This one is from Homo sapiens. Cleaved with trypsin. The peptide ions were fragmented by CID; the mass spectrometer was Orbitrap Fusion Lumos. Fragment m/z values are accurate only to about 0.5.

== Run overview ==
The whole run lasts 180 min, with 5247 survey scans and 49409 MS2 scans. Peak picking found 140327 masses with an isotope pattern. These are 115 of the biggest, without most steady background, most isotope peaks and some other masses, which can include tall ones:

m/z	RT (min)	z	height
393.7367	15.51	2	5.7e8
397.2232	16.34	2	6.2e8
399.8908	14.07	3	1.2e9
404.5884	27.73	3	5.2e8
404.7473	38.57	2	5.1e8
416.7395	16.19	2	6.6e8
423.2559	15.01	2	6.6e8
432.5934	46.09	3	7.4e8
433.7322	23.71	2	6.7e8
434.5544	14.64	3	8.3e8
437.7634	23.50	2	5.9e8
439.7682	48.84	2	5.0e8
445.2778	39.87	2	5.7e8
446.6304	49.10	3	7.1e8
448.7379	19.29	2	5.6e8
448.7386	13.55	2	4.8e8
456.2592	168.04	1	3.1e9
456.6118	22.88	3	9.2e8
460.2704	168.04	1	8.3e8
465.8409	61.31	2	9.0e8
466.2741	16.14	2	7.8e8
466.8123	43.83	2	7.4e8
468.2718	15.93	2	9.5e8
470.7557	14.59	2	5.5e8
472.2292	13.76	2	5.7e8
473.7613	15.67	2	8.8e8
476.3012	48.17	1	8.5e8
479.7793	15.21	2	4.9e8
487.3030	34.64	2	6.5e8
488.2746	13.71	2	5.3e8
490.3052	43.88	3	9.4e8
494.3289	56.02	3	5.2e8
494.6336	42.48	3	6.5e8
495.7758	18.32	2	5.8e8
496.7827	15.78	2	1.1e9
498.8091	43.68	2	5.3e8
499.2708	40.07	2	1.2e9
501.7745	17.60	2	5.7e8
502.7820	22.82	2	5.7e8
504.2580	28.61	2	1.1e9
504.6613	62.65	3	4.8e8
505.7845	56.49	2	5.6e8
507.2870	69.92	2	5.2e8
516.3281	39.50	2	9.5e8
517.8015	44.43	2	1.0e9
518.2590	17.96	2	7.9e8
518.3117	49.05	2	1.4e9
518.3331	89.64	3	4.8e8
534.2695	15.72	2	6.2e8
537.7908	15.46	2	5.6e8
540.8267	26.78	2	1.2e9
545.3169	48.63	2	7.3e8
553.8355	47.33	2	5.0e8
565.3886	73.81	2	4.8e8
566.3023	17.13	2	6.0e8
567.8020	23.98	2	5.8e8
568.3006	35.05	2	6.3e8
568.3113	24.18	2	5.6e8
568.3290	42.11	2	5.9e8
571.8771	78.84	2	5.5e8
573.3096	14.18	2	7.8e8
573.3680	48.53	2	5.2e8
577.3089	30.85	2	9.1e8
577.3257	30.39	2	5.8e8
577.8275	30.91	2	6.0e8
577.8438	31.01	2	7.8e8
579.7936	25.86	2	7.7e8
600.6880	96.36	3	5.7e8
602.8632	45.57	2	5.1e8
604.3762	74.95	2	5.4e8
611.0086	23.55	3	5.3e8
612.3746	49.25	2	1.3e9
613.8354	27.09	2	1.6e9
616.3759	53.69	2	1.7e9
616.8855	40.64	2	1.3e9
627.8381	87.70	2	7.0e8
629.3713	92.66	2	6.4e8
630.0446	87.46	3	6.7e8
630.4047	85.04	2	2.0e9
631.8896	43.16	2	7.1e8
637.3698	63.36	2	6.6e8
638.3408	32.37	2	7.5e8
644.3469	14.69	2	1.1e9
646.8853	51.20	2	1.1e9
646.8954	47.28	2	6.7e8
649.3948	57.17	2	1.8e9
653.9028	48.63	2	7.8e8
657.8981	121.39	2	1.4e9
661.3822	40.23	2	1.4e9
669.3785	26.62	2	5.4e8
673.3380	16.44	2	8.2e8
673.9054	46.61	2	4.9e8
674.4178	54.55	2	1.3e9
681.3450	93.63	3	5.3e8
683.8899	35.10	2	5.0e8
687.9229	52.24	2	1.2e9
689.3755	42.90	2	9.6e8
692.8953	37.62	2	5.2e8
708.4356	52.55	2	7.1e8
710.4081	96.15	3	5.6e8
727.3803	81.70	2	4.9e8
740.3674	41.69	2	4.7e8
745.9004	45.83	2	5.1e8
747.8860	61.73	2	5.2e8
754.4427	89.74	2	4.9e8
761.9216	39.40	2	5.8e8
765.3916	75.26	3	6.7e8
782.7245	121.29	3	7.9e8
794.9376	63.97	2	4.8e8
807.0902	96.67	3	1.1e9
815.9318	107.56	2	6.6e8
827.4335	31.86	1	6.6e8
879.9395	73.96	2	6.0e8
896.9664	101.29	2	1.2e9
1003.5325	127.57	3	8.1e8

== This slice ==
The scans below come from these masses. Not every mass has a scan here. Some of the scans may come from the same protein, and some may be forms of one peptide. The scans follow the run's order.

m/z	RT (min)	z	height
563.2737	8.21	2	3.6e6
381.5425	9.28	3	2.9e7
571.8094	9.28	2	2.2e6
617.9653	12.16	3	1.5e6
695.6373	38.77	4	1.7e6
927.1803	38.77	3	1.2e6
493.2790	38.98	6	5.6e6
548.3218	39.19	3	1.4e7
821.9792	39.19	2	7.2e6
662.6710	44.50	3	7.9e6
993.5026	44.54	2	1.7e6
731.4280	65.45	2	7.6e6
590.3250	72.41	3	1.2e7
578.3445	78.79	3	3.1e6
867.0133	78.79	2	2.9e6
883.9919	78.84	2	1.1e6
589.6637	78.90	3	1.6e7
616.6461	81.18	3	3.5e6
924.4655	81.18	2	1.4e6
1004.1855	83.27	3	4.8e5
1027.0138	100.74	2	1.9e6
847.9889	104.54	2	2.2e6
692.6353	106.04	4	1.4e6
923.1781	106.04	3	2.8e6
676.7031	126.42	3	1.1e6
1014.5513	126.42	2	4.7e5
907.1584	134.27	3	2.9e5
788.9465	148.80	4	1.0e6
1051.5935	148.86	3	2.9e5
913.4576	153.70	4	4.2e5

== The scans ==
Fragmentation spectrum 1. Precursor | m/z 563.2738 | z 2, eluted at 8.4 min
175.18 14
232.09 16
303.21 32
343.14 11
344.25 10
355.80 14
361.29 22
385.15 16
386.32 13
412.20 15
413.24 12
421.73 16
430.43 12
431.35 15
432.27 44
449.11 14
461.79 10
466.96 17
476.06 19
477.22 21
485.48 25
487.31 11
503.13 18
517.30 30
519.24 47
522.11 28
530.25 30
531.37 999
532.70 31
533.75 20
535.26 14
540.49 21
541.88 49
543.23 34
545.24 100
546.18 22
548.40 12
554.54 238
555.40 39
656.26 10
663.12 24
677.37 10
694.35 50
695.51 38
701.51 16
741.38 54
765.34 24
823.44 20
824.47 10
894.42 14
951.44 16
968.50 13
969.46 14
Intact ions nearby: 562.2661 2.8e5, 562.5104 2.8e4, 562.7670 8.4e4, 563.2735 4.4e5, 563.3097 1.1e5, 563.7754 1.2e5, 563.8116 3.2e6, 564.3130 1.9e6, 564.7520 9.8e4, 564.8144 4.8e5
Hits: no confident match

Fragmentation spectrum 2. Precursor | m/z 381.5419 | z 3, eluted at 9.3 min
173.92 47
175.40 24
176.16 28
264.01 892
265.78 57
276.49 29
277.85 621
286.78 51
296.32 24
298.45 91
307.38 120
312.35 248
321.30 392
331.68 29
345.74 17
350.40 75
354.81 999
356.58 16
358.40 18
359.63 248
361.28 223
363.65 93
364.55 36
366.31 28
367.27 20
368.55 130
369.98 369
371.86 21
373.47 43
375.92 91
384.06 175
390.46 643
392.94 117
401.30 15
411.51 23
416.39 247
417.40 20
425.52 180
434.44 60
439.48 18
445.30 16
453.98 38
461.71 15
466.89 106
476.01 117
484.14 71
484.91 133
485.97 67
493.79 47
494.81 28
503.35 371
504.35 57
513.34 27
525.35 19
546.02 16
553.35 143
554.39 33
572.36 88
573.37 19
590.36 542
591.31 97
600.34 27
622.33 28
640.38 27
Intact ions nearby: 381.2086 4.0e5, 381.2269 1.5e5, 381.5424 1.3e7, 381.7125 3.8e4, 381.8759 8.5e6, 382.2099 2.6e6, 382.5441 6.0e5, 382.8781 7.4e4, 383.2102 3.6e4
Hits:
- [TMT6plex]-EGHSINTR | 0.99
From: Ataxin-2 (ATXN2, Q99700)
Ions assigned:
mz,ion
390.46,y3
503.35,y4
590.36,y5
392.94,y7²⁺
416.39,b2
553.35,b3
640.38,b4
434.44,b6²⁺
484.91,b7²⁺
368.55,b5-H2O²⁺
425.52,b6-H2O²⁺
476.01,b7-H2O²⁺
375.92,p-H2O³⁺
417.40,b2 13C
504.35,y4 13C
554.39,b3 13C
591.31,y5 13C

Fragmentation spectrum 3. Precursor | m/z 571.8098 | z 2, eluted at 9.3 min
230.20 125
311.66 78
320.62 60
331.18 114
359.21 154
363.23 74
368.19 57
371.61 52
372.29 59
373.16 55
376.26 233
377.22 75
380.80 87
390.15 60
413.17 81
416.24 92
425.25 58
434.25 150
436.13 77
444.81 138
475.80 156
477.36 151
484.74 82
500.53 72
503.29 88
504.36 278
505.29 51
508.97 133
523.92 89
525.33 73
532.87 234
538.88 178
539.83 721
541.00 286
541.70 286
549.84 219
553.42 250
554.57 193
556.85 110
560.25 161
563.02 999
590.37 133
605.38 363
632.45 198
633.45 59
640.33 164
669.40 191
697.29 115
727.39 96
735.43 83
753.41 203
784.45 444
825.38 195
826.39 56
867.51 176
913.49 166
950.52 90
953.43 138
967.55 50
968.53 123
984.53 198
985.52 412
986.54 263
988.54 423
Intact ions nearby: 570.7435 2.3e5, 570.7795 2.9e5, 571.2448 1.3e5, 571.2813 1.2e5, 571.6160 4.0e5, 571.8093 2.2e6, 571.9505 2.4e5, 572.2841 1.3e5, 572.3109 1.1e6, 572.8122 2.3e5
Same neutral mass as scan 2, in a different charge state and at about the same time. Shared peaks include scan 2's b2, b3, b4, y3, y4 and y5.
Hits:
- [TMT6plex]-EGHSINTR | 0.99
From: Ataxin-2 (ATXN2, Q99700)
Ions assigned:
mz,ion
390.15,y3
503.29,y4
590.37,y5
727.39,y6
784.45,y7
359.21,b1
416.24,b2
553.42,b3
640.33,b4
753.41,b5
867.51,b6
968.53,b7
372.29,y3-H2O
735.43,b5-H2O
950.52,b7-H2O
331.18,a1
525.33,a3
563.02,p-H2O²⁺

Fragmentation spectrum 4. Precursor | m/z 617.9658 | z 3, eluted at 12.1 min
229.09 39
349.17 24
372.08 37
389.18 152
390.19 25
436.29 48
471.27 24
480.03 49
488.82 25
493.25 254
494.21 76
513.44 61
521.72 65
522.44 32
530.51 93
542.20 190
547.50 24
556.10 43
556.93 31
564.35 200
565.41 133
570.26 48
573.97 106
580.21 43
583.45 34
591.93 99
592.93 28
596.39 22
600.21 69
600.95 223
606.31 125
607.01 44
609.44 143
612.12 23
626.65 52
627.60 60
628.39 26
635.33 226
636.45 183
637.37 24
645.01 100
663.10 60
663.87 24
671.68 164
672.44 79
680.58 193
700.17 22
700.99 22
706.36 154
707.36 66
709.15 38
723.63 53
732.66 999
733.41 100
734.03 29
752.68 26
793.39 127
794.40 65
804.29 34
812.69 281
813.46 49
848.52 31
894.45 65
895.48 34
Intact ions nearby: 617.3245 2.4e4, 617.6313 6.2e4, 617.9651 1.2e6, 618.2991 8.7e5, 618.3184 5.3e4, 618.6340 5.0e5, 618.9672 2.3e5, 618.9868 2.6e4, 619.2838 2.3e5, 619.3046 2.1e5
Hits:
- NNC[Carbamidomethyl]PDK[TMT6plex]TSAAAGSSSR | 0.99
From: E3 ubiquitin-protein ligase HECTD1 (HECTD1, Q9ULT8)
Ions assigned:
mz,ion
349.17,y3
436.29,y4
493.25,y5
564.35,y6
635.33,y7
706.36,y8
793.39,y9
894.45,y10
732.66,y13²⁺
812.69,y14²⁺
542.20,y14³⁺
229.09,b2
389.18,b3
530.51,b7²⁺
573.97,b8²⁺
609.44,b9²⁺
645.01,b10²⁺
680.58,b11²⁺
372.08,b3-NH3
390.19,b3 13C
494.21,y5 13C
707.36,y8 13C
794.40,y9 13C
895.48,y10 13C

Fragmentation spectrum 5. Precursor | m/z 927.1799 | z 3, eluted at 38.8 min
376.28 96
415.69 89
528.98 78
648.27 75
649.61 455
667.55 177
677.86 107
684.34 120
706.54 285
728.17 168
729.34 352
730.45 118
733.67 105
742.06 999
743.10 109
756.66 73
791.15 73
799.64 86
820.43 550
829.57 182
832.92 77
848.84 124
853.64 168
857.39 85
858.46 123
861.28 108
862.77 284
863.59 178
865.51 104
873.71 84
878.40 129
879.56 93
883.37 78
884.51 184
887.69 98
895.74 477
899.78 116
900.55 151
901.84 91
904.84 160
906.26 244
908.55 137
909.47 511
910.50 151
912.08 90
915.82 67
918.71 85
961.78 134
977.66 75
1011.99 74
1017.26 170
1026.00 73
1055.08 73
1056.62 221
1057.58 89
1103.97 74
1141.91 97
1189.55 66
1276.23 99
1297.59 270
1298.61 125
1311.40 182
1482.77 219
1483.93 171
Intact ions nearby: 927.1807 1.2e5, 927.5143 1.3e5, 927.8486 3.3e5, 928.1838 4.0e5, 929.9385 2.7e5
Hits:
- [TMT6plex]-NQK[TMT6plex]PSQVNGAPGSPTEPAGQK[TMT6plex] | 0.90
From: Myb-binding protein 1A (MYBBP1A, Q9BQG0)
Ions assigned:
mz,ion
376.28,y1
729.34,y5
858.46,y6
1056.62,y8
528.98,y8²⁺
1297.59,y11
649.61,y11²⁺
820.43,y15²⁺
829.57,b3
677.86,b8²⁺
706.54,b9²⁺
1482.77,b10
742.06,b10²⁺
862.77,b13²⁺
961.78,b15²⁺
1026.00,b16²⁺
908.55,b4-H2O
909.47,b4-NH3
853.64,b13-H2O²⁺
730.45,y5 13C
910.50,b4-NH3 13C
1057.58,y8 13C
1298.61,y11 13C
1483.93,b10 13C

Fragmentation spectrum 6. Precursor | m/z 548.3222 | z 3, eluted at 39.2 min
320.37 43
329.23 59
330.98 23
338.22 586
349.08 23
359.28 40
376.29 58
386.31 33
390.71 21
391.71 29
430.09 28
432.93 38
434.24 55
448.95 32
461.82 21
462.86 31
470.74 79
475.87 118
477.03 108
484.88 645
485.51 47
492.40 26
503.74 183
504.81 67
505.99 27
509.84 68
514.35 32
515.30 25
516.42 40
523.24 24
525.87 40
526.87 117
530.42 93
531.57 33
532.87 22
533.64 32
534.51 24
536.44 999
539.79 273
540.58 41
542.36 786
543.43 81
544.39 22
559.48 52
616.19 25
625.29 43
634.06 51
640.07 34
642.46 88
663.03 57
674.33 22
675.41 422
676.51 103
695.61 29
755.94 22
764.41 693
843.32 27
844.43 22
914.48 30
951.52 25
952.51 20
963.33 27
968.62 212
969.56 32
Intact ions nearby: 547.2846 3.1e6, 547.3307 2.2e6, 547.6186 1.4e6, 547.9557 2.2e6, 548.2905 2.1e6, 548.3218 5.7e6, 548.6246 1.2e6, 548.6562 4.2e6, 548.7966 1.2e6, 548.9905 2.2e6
Hits:
- [TMT6plex]-VPAQANGTPTTK[TMT6plex] | 0.90
From: Myb-binding protein 1A (MYBBP1A, Q9BQG0)
Ions assigned:
mz,ion
376.29,y1
675.41,y4
338.22,y4²⁺
509.84,y8²⁺
329.23,b1
968.62,b8
484.88,b8²⁺
359.28,y1-NH3
475.87,b8-H2O²⁺
542.36,p-H2O³⁺
676.51,y4 13C
969.56,b8 13C

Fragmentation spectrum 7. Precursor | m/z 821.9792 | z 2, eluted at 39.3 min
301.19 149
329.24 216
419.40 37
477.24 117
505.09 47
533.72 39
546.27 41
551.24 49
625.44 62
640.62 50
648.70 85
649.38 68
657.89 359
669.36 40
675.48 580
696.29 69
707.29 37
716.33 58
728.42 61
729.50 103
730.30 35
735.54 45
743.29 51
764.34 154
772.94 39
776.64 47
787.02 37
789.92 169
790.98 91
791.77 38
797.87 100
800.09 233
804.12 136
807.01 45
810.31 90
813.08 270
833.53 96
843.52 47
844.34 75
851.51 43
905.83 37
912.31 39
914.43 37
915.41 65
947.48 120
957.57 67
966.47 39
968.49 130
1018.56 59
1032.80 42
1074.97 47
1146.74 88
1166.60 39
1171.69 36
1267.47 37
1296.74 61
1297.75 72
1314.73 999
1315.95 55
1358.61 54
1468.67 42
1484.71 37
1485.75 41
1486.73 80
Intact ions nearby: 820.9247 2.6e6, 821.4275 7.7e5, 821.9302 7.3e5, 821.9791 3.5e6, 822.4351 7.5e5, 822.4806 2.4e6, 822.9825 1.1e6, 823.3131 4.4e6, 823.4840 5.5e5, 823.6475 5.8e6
Same neutral mass as scan 6, at another charge and at about the same time. The peaks in common include scan 6's b1, b8 and y4.
Hits:
- [TMT6plex]-VPAQANGTPTTK[TMT6plex] | 0.99
From: Myb-binding protein 1A (MYBBP1A, Q9BQG0)
Ions assigned:
mz,ion
477.24,y2
675.48,y4
776.64,y5
833.53,y6
947.48,y7
1018.56,y8
1146.74,y9
1314.73,y11
657.89,y11²⁺
329.24,b1
625.44,b4
696.29,b5
810.31,b6
968.49,b8
1166.60,b10
1267.47,b11
1296.74,y11-H2O
1297.75,y11-NH3
301.19,a1
813.08,p-H2O²⁺

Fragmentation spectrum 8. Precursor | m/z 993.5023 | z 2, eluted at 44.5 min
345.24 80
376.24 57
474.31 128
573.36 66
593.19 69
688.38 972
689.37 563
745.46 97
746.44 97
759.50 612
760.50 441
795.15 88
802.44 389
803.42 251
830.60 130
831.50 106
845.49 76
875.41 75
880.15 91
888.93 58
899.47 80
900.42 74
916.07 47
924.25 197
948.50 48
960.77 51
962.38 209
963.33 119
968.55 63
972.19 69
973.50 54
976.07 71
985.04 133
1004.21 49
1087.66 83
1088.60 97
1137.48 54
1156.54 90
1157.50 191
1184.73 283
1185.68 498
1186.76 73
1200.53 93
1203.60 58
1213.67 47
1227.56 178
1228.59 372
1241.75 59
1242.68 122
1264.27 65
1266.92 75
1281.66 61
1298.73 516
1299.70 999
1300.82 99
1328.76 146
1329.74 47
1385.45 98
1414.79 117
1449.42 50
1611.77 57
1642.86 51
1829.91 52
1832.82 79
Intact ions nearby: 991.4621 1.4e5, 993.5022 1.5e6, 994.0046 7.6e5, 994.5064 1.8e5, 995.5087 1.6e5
Hits:
- [TMT6plex]-DEVDGGPPC[Carbamidomethyl]APGGTAK[TMT6plex] | 0.99
From: Cell cycle control protein 50A (TMEM30A, Q9NV96)
Ions assigned:
mz,ion
376.24,y1
759.50,y6
830.60,y7
1087.66,y9
1184.73,y10
1241.75,y11
1298.73,y12
345.24,b1
474.31,b2
573.36,b3
688.38,b4
745.46,b5
802.44,b6
899.47,b7
1156.54,b9
1227.56,b10
973.50,y8-NH3
1281.66,y12-NH3
968.55,a8
689.37,b4 13C
803.42,b6 13C

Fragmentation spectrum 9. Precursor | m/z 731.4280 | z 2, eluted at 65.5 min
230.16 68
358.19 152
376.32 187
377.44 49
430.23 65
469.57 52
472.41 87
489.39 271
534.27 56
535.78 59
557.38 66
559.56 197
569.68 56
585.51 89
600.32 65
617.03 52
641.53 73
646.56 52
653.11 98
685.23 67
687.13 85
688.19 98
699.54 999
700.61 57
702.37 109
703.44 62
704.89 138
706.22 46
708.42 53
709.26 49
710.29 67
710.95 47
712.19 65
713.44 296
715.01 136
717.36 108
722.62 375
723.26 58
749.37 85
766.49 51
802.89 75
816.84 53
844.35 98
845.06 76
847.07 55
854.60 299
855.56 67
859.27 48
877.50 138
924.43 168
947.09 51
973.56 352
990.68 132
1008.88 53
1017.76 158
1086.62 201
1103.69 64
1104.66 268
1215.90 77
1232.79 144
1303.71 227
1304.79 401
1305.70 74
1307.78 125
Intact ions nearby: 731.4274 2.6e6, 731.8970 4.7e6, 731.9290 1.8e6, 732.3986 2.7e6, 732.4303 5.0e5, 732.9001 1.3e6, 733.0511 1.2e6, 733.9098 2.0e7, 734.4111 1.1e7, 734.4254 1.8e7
Hits:
- [TMT6plex]-QNLQMEIK[TMT6plex] | 0.99
From: Centromere protein H (CENPH, Q9H3R5)
Ions assigned:
mz,ion
376.32,y1
489.39,y2
749.37,y4
877.50,y5
990.68,y6
1104.66,y7
358.19,b1
585.51,b3
713.44,b4
844.35,b5
973.56,b6
1086.62,b7
557.38,a3
472.41,y2-NH3 or b2
722.62,p-H2O²⁺
377.44,y1 13C

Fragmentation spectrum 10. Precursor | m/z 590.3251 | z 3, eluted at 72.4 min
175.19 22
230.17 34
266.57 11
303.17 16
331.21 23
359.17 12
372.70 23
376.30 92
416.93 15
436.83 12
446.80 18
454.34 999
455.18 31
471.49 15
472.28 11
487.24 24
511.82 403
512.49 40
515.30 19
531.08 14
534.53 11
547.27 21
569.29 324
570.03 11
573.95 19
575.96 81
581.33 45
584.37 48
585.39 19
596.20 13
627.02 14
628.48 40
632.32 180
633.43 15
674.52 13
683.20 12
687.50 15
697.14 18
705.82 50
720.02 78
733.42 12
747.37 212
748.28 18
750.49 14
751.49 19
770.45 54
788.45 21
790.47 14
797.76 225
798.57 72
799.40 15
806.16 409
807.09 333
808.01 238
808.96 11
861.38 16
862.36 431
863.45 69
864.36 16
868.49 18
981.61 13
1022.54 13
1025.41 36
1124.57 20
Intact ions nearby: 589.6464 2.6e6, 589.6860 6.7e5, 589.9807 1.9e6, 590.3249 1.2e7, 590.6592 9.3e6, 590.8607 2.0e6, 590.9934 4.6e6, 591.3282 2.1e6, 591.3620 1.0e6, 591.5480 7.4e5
Hits:
- [TMT6plex]-TWDDDYVLK[TMT6plex]R | 0.99
From: E3 ubiquitin-protein ligase HECTD1 (HECTD1, Q9ULT8)
Ions assigned:
mz,ion
175.19,y1
372.70,y4²⁺
454.34,y5²⁺
511.82,y6²⁺
569.29,y7²⁺
720.02,y9²⁺
331.21,b1
632.32,b3
747.37,b4
862.36,b5
1025.41,b6
1124.57,b7
797.76,b9²⁺
628.48,y3-NH3
584.37,p-H2O³⁺
633.43,b3 13C
748.28,b4 13C
863.45,b5 13C

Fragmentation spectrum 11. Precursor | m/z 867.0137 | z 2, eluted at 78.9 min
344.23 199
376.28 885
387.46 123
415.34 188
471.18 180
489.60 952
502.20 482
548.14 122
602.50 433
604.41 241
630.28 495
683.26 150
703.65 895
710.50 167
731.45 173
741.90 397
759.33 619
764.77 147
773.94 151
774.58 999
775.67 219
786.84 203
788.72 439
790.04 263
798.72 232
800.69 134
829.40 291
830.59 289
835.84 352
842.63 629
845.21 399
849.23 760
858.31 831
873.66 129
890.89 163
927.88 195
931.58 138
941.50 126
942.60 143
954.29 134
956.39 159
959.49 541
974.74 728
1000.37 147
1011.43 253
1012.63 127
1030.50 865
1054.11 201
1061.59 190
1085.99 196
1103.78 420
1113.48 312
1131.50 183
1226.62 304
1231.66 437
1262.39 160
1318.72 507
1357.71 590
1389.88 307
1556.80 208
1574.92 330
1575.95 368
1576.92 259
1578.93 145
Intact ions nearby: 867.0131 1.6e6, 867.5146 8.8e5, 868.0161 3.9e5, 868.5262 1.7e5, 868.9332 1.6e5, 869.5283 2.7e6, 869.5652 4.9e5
Hits:
- [TMT6plex]-NASQETVATILK[TMT6plex] | 0.99
From: InaD-like protein (PATJ, Q8NI35)
Ions assigned:
mz,ion
376.28,y1
489.60,y2
602.50,y3
703.65,y4
774.58,y5
873.66,y6
974.74,y7
1103.78,y8
1231.66,y9
1318.72,y10
1389.88,y11
344.23,b1
415.34,b2
502.20,b3
630.28,b4
759.33,b5
959.49,b7
1030.50,b8
1131.50,b9
1357.71,b11
941.50,b7-H2O
942.60,b7-NH3
1113.48,b9-H2O
1226.62,b10-H2O
731.45,a5
858.31,p-H2O²⁺
775.67,y5 13C

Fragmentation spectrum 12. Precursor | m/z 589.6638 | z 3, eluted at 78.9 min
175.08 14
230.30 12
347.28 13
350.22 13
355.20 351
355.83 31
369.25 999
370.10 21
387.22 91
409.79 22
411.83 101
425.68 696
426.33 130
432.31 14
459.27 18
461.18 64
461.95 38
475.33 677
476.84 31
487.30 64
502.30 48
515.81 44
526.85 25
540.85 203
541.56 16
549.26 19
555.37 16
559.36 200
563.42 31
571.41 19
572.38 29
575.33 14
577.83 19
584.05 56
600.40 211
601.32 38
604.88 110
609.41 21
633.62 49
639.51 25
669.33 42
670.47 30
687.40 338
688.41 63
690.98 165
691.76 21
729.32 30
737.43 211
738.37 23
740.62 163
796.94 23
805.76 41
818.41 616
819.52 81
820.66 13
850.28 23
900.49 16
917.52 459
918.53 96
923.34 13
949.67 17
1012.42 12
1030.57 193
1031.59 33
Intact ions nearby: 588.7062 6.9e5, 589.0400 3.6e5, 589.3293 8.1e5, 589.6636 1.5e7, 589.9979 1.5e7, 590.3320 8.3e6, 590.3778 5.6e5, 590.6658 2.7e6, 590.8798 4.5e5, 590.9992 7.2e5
Hits:
- [TMT6plex]-EQLHLVMQGDVIR | 0.99
From: Myb-binding protein 1A (MYBBP1A, Q9BQG0)
Ions assigned:
mz,ion
387.22,y3
502.30,y4
559.36,y5
687.40,y6
818.41,y7
409.79,y7²⁺
917.52,y8
1030.57,y9
515.81,y9²⁺
487.30,b2
600.40,b3
737.43,b4
425.68,b5²⁺
475.33,b6²⁺
540.85,b7²⁺
604.88,b8²⁺
690.98,b10²⁺
740.62,b11²⁺
796.94,b12²⁺
572.38,a3
369.25,y3-H2O or b4²⁺
601.32,b3 13C
688.41,y6 13C
738.37,b4 13C
819.52,y7 13C
918.53,y8 13C
1031.59,y9 13C

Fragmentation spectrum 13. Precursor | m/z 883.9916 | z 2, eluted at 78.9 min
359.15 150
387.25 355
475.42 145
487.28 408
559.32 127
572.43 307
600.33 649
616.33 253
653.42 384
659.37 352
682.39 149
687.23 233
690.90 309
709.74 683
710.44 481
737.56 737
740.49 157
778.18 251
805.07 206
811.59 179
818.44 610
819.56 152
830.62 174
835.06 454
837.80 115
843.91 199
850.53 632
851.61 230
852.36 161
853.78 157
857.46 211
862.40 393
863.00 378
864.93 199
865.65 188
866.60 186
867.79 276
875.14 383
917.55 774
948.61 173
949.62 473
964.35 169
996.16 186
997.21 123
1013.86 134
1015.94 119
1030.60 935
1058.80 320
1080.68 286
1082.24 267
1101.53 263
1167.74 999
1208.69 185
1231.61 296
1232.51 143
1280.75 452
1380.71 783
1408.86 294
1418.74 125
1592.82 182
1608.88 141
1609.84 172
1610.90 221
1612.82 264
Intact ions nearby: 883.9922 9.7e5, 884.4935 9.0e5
Same neutral mass as scan 12, in a different charge state and at about the same time. Shared peaks include scan 12's b6²⁺, b10²⁺, b11²⁺, y3, y5, y7, y8 and y9.
Hits:
- [TMT6plex]-EQLHLVMQGDVIR | 0.99
From: Myb-binding protein 1A (MYBBP1A, Q9BQG0)
Ions assigned:
mz,ion
387.25,y3
559.32,y5
818.44,y7
917.55,y8
1030.60,y9
1167.74,y10
1280.75,y11
1408.86,y12
359.15,b1
487.28,b2
600.33,b3
737.56,b4
850.53,b5
949.62,b6
475.42,b6²⁺
1080.68,b7
1208.69,b8
1380.71,b10
690.90,b10²⁺
740.49,b11²⁺
1592.82,b12
572.43,a3
875.14,p-H2O²⁺
819.56,y7 13C
851.61,b5 13C

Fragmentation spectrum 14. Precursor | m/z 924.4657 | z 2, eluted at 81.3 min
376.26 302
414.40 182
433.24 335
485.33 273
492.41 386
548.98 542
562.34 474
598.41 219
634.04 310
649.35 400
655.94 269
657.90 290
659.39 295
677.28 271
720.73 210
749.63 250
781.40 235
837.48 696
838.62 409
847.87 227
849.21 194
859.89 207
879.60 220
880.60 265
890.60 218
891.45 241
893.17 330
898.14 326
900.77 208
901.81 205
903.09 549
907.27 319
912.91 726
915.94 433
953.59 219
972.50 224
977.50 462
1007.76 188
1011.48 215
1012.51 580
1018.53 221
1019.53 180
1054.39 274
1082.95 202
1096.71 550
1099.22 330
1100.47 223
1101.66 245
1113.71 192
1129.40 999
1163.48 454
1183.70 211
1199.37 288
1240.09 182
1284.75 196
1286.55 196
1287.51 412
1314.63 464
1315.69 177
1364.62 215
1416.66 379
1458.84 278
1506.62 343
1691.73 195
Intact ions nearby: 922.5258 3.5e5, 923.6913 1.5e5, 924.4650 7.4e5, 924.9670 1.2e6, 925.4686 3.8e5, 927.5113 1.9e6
Hits:
- [TMT6plex]-LAAYTFDC[Carbamidomethyl]DEGK[TMT6plex] | 0.99
From: [F-actin]-monooxygenase MICAL2 (MICAL2, O94851)
Ions assigned:
mz,ion
376.26,y1
433.24,y2
562.34,y3
677.28,y4
837.48,y5
414.40,b2
485.33,b3
1011.48,b7
1286.55,b9
659.39,y4-H2O
915.94,p-H2O²⁺
838.62,y5 13C

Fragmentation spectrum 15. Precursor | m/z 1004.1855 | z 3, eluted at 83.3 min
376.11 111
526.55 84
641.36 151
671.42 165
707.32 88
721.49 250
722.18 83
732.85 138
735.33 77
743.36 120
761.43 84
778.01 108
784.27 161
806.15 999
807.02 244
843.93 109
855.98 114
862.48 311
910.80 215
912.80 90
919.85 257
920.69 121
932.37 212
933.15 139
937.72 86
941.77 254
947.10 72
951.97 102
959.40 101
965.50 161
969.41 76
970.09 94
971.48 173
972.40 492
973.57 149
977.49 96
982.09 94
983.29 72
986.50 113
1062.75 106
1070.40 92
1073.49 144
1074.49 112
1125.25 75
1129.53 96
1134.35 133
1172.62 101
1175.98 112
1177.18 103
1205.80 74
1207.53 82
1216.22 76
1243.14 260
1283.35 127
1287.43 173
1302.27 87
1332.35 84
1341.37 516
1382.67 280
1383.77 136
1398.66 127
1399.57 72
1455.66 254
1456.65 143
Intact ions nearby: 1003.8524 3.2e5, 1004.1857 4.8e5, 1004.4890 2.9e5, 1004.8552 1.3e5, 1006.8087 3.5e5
Hits:
- [TMT6plex]-GLSRQPALSAAC[Carbamidomethyl]LGPEVTTQYGGQYR isolated at M+1 | 0.90
From: Acylamino-acid-releasing enzyme (APEH, P13798)
Ions assigned:
mz,ion
743.36,y6
972.40,y8
1073.49,y9
1172.62,y10
1398.66,y12
1455.66,y13
641.36,b11²⁺
721.49,b12²⁺
778.01,b13²⁺
806.15,b14²⁺
919.85,b16²⁺
969.41,b17²⁺
1070.40,b19²⁺
1134.35,b20²⁺
1125.25,b20-H2O²⁺
973.57,y8 13C
1074.49,y9 13C
1399.57,y12 13C
1456.65,y13 13C

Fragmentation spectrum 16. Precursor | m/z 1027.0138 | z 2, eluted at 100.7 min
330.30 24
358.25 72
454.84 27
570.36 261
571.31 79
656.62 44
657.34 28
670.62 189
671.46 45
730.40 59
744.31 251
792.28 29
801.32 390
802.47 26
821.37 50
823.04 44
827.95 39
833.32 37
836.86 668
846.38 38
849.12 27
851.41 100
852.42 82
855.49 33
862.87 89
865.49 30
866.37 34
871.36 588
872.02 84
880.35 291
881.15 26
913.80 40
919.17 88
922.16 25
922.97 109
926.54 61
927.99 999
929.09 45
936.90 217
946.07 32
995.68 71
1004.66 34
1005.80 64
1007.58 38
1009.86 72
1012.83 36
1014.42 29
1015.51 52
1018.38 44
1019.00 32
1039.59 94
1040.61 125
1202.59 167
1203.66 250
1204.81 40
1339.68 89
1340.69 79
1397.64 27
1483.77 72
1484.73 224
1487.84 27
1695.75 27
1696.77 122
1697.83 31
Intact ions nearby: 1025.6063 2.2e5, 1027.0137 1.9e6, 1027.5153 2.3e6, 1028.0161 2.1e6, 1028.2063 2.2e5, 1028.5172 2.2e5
Hits:
- [TMT6plex]-QPDSPTALYHFNASLY | 0.99
From: Myb-binding protein 1A (MYBBP1A, Q9BQG0)
Ions assigned:
mz,ion
851.41,y7
1014.42,y8
1483.77,y13
1695.75,y15
358.25,b1
570.36,b3
657.34,b4
855.49,b6
926.54,b7
1039.59,b8
1202.59,b9
1339.68,b10
670.62,b10²⁺
801.32,b12²⁺
836.86,b13²⁺
833.32,y7-H2O
330.30,a1
571.31,b3 13C
1340.69,b10 13C

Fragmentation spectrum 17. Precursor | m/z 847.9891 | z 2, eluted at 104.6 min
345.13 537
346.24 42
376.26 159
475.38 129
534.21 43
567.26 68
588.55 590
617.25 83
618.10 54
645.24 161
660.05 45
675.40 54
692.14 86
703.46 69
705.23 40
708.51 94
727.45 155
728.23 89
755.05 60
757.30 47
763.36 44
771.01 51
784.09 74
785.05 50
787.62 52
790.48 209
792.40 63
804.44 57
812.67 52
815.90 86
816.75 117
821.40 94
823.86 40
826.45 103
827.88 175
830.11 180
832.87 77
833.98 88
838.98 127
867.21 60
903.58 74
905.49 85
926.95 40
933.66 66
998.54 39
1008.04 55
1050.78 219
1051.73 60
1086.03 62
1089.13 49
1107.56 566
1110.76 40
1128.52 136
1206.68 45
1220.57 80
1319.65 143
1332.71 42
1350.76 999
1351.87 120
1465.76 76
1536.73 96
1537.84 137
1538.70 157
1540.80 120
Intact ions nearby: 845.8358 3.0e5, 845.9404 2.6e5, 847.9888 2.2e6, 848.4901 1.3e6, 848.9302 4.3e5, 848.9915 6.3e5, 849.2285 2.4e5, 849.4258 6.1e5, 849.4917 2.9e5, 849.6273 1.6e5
Hits:
- [TMT6plex]-N[Deamidated]GSGVFISDIVK[TMT6plex] | 0.99
From: InaD-like protein (PATJ, Q8NI35)
Ions assigned:
mz,ion
376.26,y1
475.38,y2
588.55,y3
703.46,y4
790.48,y5
903.58,y6
1050.78,y7
1206.68,y9
1350.76,y11
345.13,b1
645.24,b5
792.40,b6
905.49,b7
1107.56,b9
1220.57,b10
1319.65,b11
1332.71,y11-H2O
617.25,a5
838.98,p-H2O²⁺
1051.73,y7 13C
1351.87,y11 13C

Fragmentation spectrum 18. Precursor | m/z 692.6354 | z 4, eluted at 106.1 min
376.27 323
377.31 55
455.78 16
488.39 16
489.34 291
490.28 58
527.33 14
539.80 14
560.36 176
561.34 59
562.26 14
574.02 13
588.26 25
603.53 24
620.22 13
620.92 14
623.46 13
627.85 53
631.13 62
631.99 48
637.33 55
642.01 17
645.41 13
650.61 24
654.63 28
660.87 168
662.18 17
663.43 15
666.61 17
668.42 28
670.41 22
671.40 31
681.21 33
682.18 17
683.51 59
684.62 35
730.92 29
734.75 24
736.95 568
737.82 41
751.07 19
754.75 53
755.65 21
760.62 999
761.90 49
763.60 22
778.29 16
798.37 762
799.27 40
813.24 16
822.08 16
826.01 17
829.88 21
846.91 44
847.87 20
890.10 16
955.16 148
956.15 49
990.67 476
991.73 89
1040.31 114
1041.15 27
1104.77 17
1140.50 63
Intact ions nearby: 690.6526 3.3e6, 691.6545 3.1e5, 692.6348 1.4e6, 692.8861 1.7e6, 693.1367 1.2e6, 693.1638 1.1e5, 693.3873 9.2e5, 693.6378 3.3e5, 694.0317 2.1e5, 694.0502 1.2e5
Hits:
- [TMT6plex]-ILEVSGVDLQNASHSEAVEAIK[TMT6plex] | 0.99
From: InaD-like protein (PATJ, Q8NI35)
Ions assigned:
mz,ion
376.27,y1
489.34,y2
560.36,y3
846.91,b14²⁺
955.16,b16²⁺
990.67,b17²⁺
1040.31,b18²⁺
671.40,y4-H2O
377.31,y1 13C
490.28,y2 13C
561.34,y3 13C

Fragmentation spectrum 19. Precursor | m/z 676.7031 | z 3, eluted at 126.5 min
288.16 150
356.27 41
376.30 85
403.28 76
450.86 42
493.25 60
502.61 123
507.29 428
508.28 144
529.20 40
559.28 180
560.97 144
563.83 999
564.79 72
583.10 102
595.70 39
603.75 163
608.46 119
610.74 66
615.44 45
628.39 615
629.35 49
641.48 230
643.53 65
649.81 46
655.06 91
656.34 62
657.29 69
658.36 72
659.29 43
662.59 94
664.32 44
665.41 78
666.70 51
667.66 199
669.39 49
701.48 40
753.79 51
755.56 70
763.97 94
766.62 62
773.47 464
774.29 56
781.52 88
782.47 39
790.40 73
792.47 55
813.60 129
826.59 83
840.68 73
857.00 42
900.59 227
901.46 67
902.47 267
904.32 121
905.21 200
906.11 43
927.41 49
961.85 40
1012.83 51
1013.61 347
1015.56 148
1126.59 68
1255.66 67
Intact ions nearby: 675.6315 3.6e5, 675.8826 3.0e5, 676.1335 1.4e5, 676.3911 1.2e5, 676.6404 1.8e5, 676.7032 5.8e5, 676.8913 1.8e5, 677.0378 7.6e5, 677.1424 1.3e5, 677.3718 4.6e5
Hits:
- [TMT6plex]-LWAGDQILEVN[Deamidated]GVDLR | 0.95
From: InaD-like protein (PATJ, Q8NI35)
Ions assigned:
mz,ion
288.16,y2
403.28,y3
559.28,y5
773.47,y7
902.47,y8
1015.56,y9
900.59,b6
1013.61,b7
507.29,b7²⁺
1126.59,b8
563.83,b8²⁺
1255.66,b9
628.39,b9²⁺
763.97,b12²⁺
813.60,b13²⁺
656.34,y6-H2O
774.29,y7 13C
901.46,b6 13C

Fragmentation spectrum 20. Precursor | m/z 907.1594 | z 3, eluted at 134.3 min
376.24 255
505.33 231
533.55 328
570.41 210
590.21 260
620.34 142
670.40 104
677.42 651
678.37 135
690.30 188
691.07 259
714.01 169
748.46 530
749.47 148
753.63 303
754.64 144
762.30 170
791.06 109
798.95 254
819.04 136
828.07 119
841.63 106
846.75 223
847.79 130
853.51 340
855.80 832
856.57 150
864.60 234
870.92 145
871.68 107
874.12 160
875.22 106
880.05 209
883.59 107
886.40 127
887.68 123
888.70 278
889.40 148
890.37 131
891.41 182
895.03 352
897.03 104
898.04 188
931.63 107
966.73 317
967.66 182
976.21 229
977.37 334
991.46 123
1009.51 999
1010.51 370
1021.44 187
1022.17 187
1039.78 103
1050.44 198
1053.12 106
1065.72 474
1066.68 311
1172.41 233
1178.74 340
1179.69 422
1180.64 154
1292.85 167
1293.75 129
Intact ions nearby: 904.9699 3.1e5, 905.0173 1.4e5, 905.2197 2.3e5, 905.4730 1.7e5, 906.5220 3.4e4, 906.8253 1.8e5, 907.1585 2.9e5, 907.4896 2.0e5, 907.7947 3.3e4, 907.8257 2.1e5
Hits:
- [TMT6plex]-LNLPSVLVLNSC[Carbamidomethyl]GITC[Carbamidomethyl]AGDEK[TMT6plex] isolated at M+1 | 0.98
From: Tubulin-specific chaperone cofactor E-like protein (TBCEL, Q5QJ74)
Ions assigned:
mz,ion
376.24,y1
505.33,y2
620.34,y3
677.42,y4
748.46,y5
1009.51,y7
1179.69,y9
670.40,y10²⁺
714.01,y11²⁺
570.41,b3
853.51,b6
966.73,b7
1065.72,b8
533.55,b8²⁺
1178.74,b9
1292.85,b10
798.95,b13²⁺
855.80,b14²⁺
1172.41,b20²⁺
891.41,y6-NH3
991.46,y7-H2O
846.75,b14-H2O²⁺
897.03,b15-H2O²⁺
678.37,y4 13C
749.47,y5 13C
967.66,b7 13C
1010.51,y7 13C
1066.68,b8 13C
1180.64,y9 13C
1293.75,b10 13C

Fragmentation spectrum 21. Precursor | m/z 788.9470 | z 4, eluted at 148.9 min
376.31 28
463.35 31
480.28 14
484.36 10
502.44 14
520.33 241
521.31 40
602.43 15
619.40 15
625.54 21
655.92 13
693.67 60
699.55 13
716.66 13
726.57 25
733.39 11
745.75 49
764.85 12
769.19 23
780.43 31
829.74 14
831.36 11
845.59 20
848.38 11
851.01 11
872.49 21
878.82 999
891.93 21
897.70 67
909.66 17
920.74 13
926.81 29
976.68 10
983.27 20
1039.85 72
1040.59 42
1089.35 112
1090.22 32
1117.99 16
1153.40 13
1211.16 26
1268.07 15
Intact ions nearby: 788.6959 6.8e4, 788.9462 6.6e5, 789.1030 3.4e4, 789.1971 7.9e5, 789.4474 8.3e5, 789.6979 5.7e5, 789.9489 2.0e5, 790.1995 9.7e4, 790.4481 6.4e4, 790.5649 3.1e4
Hits:
- [TMT6plex]-IIQLLDDYPK[TMT6plex]C[Carbamidomethyl]FIVGADNVGSK[TMT6plex] | 0.99
From: Large ribosomal subunit protein uL10 (RPLP0, P05388) (or a close relative)
Ions assigned:
mz,ion
376.31,y1
463.35,y2
520.33,y3
1040.59,b7
983.27,b12²⁺
1039.85,b13²⁺
1089.35,b14²⁺
1211.16,b17²⁺
878.82,b19³⁺
897.70,a6
521.31,y3 13C

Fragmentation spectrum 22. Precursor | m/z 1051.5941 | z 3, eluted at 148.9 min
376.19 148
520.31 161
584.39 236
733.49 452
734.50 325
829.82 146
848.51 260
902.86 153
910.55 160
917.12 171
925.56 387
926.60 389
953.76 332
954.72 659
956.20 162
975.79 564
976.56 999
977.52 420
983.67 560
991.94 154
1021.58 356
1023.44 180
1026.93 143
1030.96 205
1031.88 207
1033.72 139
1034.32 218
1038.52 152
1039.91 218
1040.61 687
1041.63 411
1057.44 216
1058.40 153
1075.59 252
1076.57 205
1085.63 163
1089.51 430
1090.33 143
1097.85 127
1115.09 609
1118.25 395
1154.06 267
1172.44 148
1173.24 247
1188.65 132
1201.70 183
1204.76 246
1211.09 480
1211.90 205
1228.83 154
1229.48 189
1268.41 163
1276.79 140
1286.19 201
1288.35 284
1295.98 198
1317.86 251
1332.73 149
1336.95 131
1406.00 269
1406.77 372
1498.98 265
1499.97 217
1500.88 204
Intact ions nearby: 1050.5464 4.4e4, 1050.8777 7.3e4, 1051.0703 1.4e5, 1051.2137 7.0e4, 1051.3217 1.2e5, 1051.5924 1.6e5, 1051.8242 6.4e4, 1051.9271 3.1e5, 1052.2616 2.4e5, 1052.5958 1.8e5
The same neutral mass as scan 21, in a different charge state and at about the same time. The peaks in common include that scan's b7, b13²⁺, b14²⁺, b17²⁺, y1 and y3.
Hits:
- [TMT6plex]-IIQLLDDYPK[TMT6plex]C[Carbamidomethyl]FIVGADNVGSK[TMT6plex] | 0.99
From: Large ribosomal subunit protein uL10 (RPLP0, P05388) (or a close relative)
Ions assigned:
mz,ion
376.19,y1
520.31,y3
733.49,y5
848.51,y6
976.56,y8
1075.59,y9
1188.65,y10
975.79,y14²⁺
1057.44,y15²⁺
1172.44,y17²⁺
1228.83,y18²⁺
1406.00,y21²⁺
584.39,b3
925.56,b6
1040.61,b7
1039.91,b13²⁺
1089.51,b14²⁺
1211.09,b17²⁺
1201.70,b17-H2O²⁺
1336.95,b20-H2O²⁺
977.52,y8 13C
1041.63,b7 13C
1076.57,y9 13C

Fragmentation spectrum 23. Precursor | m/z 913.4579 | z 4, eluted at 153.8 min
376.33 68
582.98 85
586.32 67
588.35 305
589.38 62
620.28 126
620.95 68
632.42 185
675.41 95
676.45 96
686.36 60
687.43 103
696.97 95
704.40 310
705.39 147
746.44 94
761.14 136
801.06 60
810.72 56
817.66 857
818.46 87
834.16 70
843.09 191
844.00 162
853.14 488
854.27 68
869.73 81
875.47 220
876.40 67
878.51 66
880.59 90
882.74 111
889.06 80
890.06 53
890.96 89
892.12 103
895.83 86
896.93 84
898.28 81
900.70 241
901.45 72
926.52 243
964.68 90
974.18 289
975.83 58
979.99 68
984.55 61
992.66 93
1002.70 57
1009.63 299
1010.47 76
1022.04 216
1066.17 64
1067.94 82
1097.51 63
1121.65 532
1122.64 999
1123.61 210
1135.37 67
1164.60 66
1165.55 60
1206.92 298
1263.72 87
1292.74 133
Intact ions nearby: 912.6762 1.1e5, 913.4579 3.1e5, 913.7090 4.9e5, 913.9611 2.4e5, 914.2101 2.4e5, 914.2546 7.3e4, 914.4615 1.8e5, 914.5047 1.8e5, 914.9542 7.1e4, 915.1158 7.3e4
Hits:
- [TMT6plex]-NPVNYFAEVEQIAFDPSNM[Oxidation]PPGIEASPDK[TMT6plex] | 0.99
From: Catalase (CAT, P04040)
Ions assigned:
mz,ion
376.33,y1
588.35,y3
675.41,y4
746.44,y5
875.47,y6
843.09,y14²⁺
900.70,y15²⁺
974.18,y16²⁺
1009.63,y17²⁺
1066.17,y18²⁺
964.68,b6
1164.60,b8
582.98,b8²⁺
1263.72,b9
853.14,b13²⁺
926.52,b14²⁺
1206.92,b19²⁺
817.66,b5 or b12²⁺
589.38,y3 13C
876.40,y6 13C
1165.55,b8 13C

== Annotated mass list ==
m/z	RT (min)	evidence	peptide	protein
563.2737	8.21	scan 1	unassigned	-
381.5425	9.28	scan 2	[TMT6plex]-EGHSINTR	ATXN2
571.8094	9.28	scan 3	[TMT6plex]-EGHSINTR	ATXN2
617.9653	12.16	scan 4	NNC[Carbamidomethyl]PDK[TMT6plex]TSAAAGSSSR	HECTD1
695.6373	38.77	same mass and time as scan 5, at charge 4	[TMT6plex]-NQK[TMT6plex]PSQVNGAPGSPTEPAGQK[TMT6plex]	MYBBP1A
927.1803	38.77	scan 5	[TMT6plex]-NQK[TMT6plex]PSQVNGAPGSPTEPAGQK[TMT6plex]	MYBBP1A
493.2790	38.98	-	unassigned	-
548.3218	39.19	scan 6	[TMT6plex]-VPAQANGTPTTK[TMT6plex]	MYBBP1A
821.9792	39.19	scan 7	[TMT6plex]-VPAQANGTPTTK[TMT6plex]	MYBBP1A
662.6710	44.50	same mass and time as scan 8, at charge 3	[TMT6plex]-DEVDGGPPC[Carbamidomethyl]APGGTAK[TMT6plex]	TMEM30A
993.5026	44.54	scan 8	[TMT6plex]-DEVDGGPPC[Carbamidomethyl]APGGTAK[TMT6plex]	TMEM30A
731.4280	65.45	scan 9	[TMT6plex]-QNLQMEIK[TMT6plex]	CENPH
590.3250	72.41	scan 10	[TMT6plex]-TWDDDYVLK[TMT6plex]R	HECTD1
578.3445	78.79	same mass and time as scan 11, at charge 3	[TMT6plex]-NASQETVATILK[TMT6plex]	PATJ
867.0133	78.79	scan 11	[TMT6plex]-NASQETVATILK[TMT6plex]	PATJ
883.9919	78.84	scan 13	[TMT6plex]-EQLHLVMQGDVIR	MYBBP1A
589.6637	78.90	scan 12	[TMT6plex]-EQLHLVMQGDVIR	MYBBP1A
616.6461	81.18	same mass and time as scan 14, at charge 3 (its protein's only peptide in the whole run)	[TMT6plex]-LAAYTFDC[Carbamidomethyl]DEGK[TMT6plex]	MICAL2 (rests on one peptide)
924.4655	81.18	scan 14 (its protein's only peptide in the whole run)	[TMT6plex]-LAAYTFDC[Carbamidomethyl]DEGK[TMT6plex]	MICAL2 (rests on one peptide)
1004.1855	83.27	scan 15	[TMT6plex]-GLSRQPALSAAC[Carbamidomethyl]LGPEVTTQYGGQYR isolated at M+1	APEH
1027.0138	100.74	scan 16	[TMT6plex]-QPDSPTALYHFNASLY	MYBBP1A
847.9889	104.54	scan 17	[TMT6plex]-N[Deamidated]GSGVFISDIVK[TMT6plex]	PATJ
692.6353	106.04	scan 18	[TMT6plex]-ILEVSGVDLQNASHSEAVEAIK[TMT6plex]	PATJ
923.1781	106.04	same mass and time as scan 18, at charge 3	[TMT6plex]-ILEVSGVDLQNASHSEAVEAIK[TMT6plex]	PATJ
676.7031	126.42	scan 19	[TMT6plex]-LWAGDQILEVN[Deamidated]GVDLR	PATJ
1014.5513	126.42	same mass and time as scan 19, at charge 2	[TMT6plex]-LWAGDQILEVN[Deamidated]GVDLR	PATJ
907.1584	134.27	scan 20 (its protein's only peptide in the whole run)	[TMT6plex]-LNLPSVLVLNSC[Carbamidomethyl]GITC[Carbamidomethyl]AGDEK[TMT6plex] isolated at M+1	TBCEL (rests on one peptide)
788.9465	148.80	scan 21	[TMT6plex]-IIQLLDDYPK[TMT6plex]C[Carbamidomethyl]FIVGADNVGSK[TMT6plex]	RPLP0 (or a close relative)
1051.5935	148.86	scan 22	[TMT6plex]-IIQLLDDYPK[TMT6plex]C[Carbamidomethyl]FIVGADNVGSK[TMT6plex]	RPLP0 (or a close relative)
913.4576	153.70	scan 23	[TMT6plex]-NPVNYFAEVEQIAFDPSNM[Oxidation]PPGIEASPDK[TMT6plex]	CAT

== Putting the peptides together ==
- Scans 4 and 10: 2 peptides of E3 ubiquitin-protein ligase HECTD1 (HECTD1, Q9ULT8). These scans cover residues 1366-1381 and 1760-1769 of its 2610 residues.
- Scans 5, 6, 7, 12, 13 and 16: 4 peptides of Myb-binding protein 1A (MYBBP1A, Q9BQG0). These scans cover residues 319-331, 914-929, 1220-1231 and 1255-1275 of its 1328 residues.
- Scans 11, 17, 18 and 19: 4 peptides of InaD-like protein (PATJ, Q8NI35). These scans cover residues 1125-1146, 1479-1494, 1553-1564 and 1590-1601 of its 1801 residues.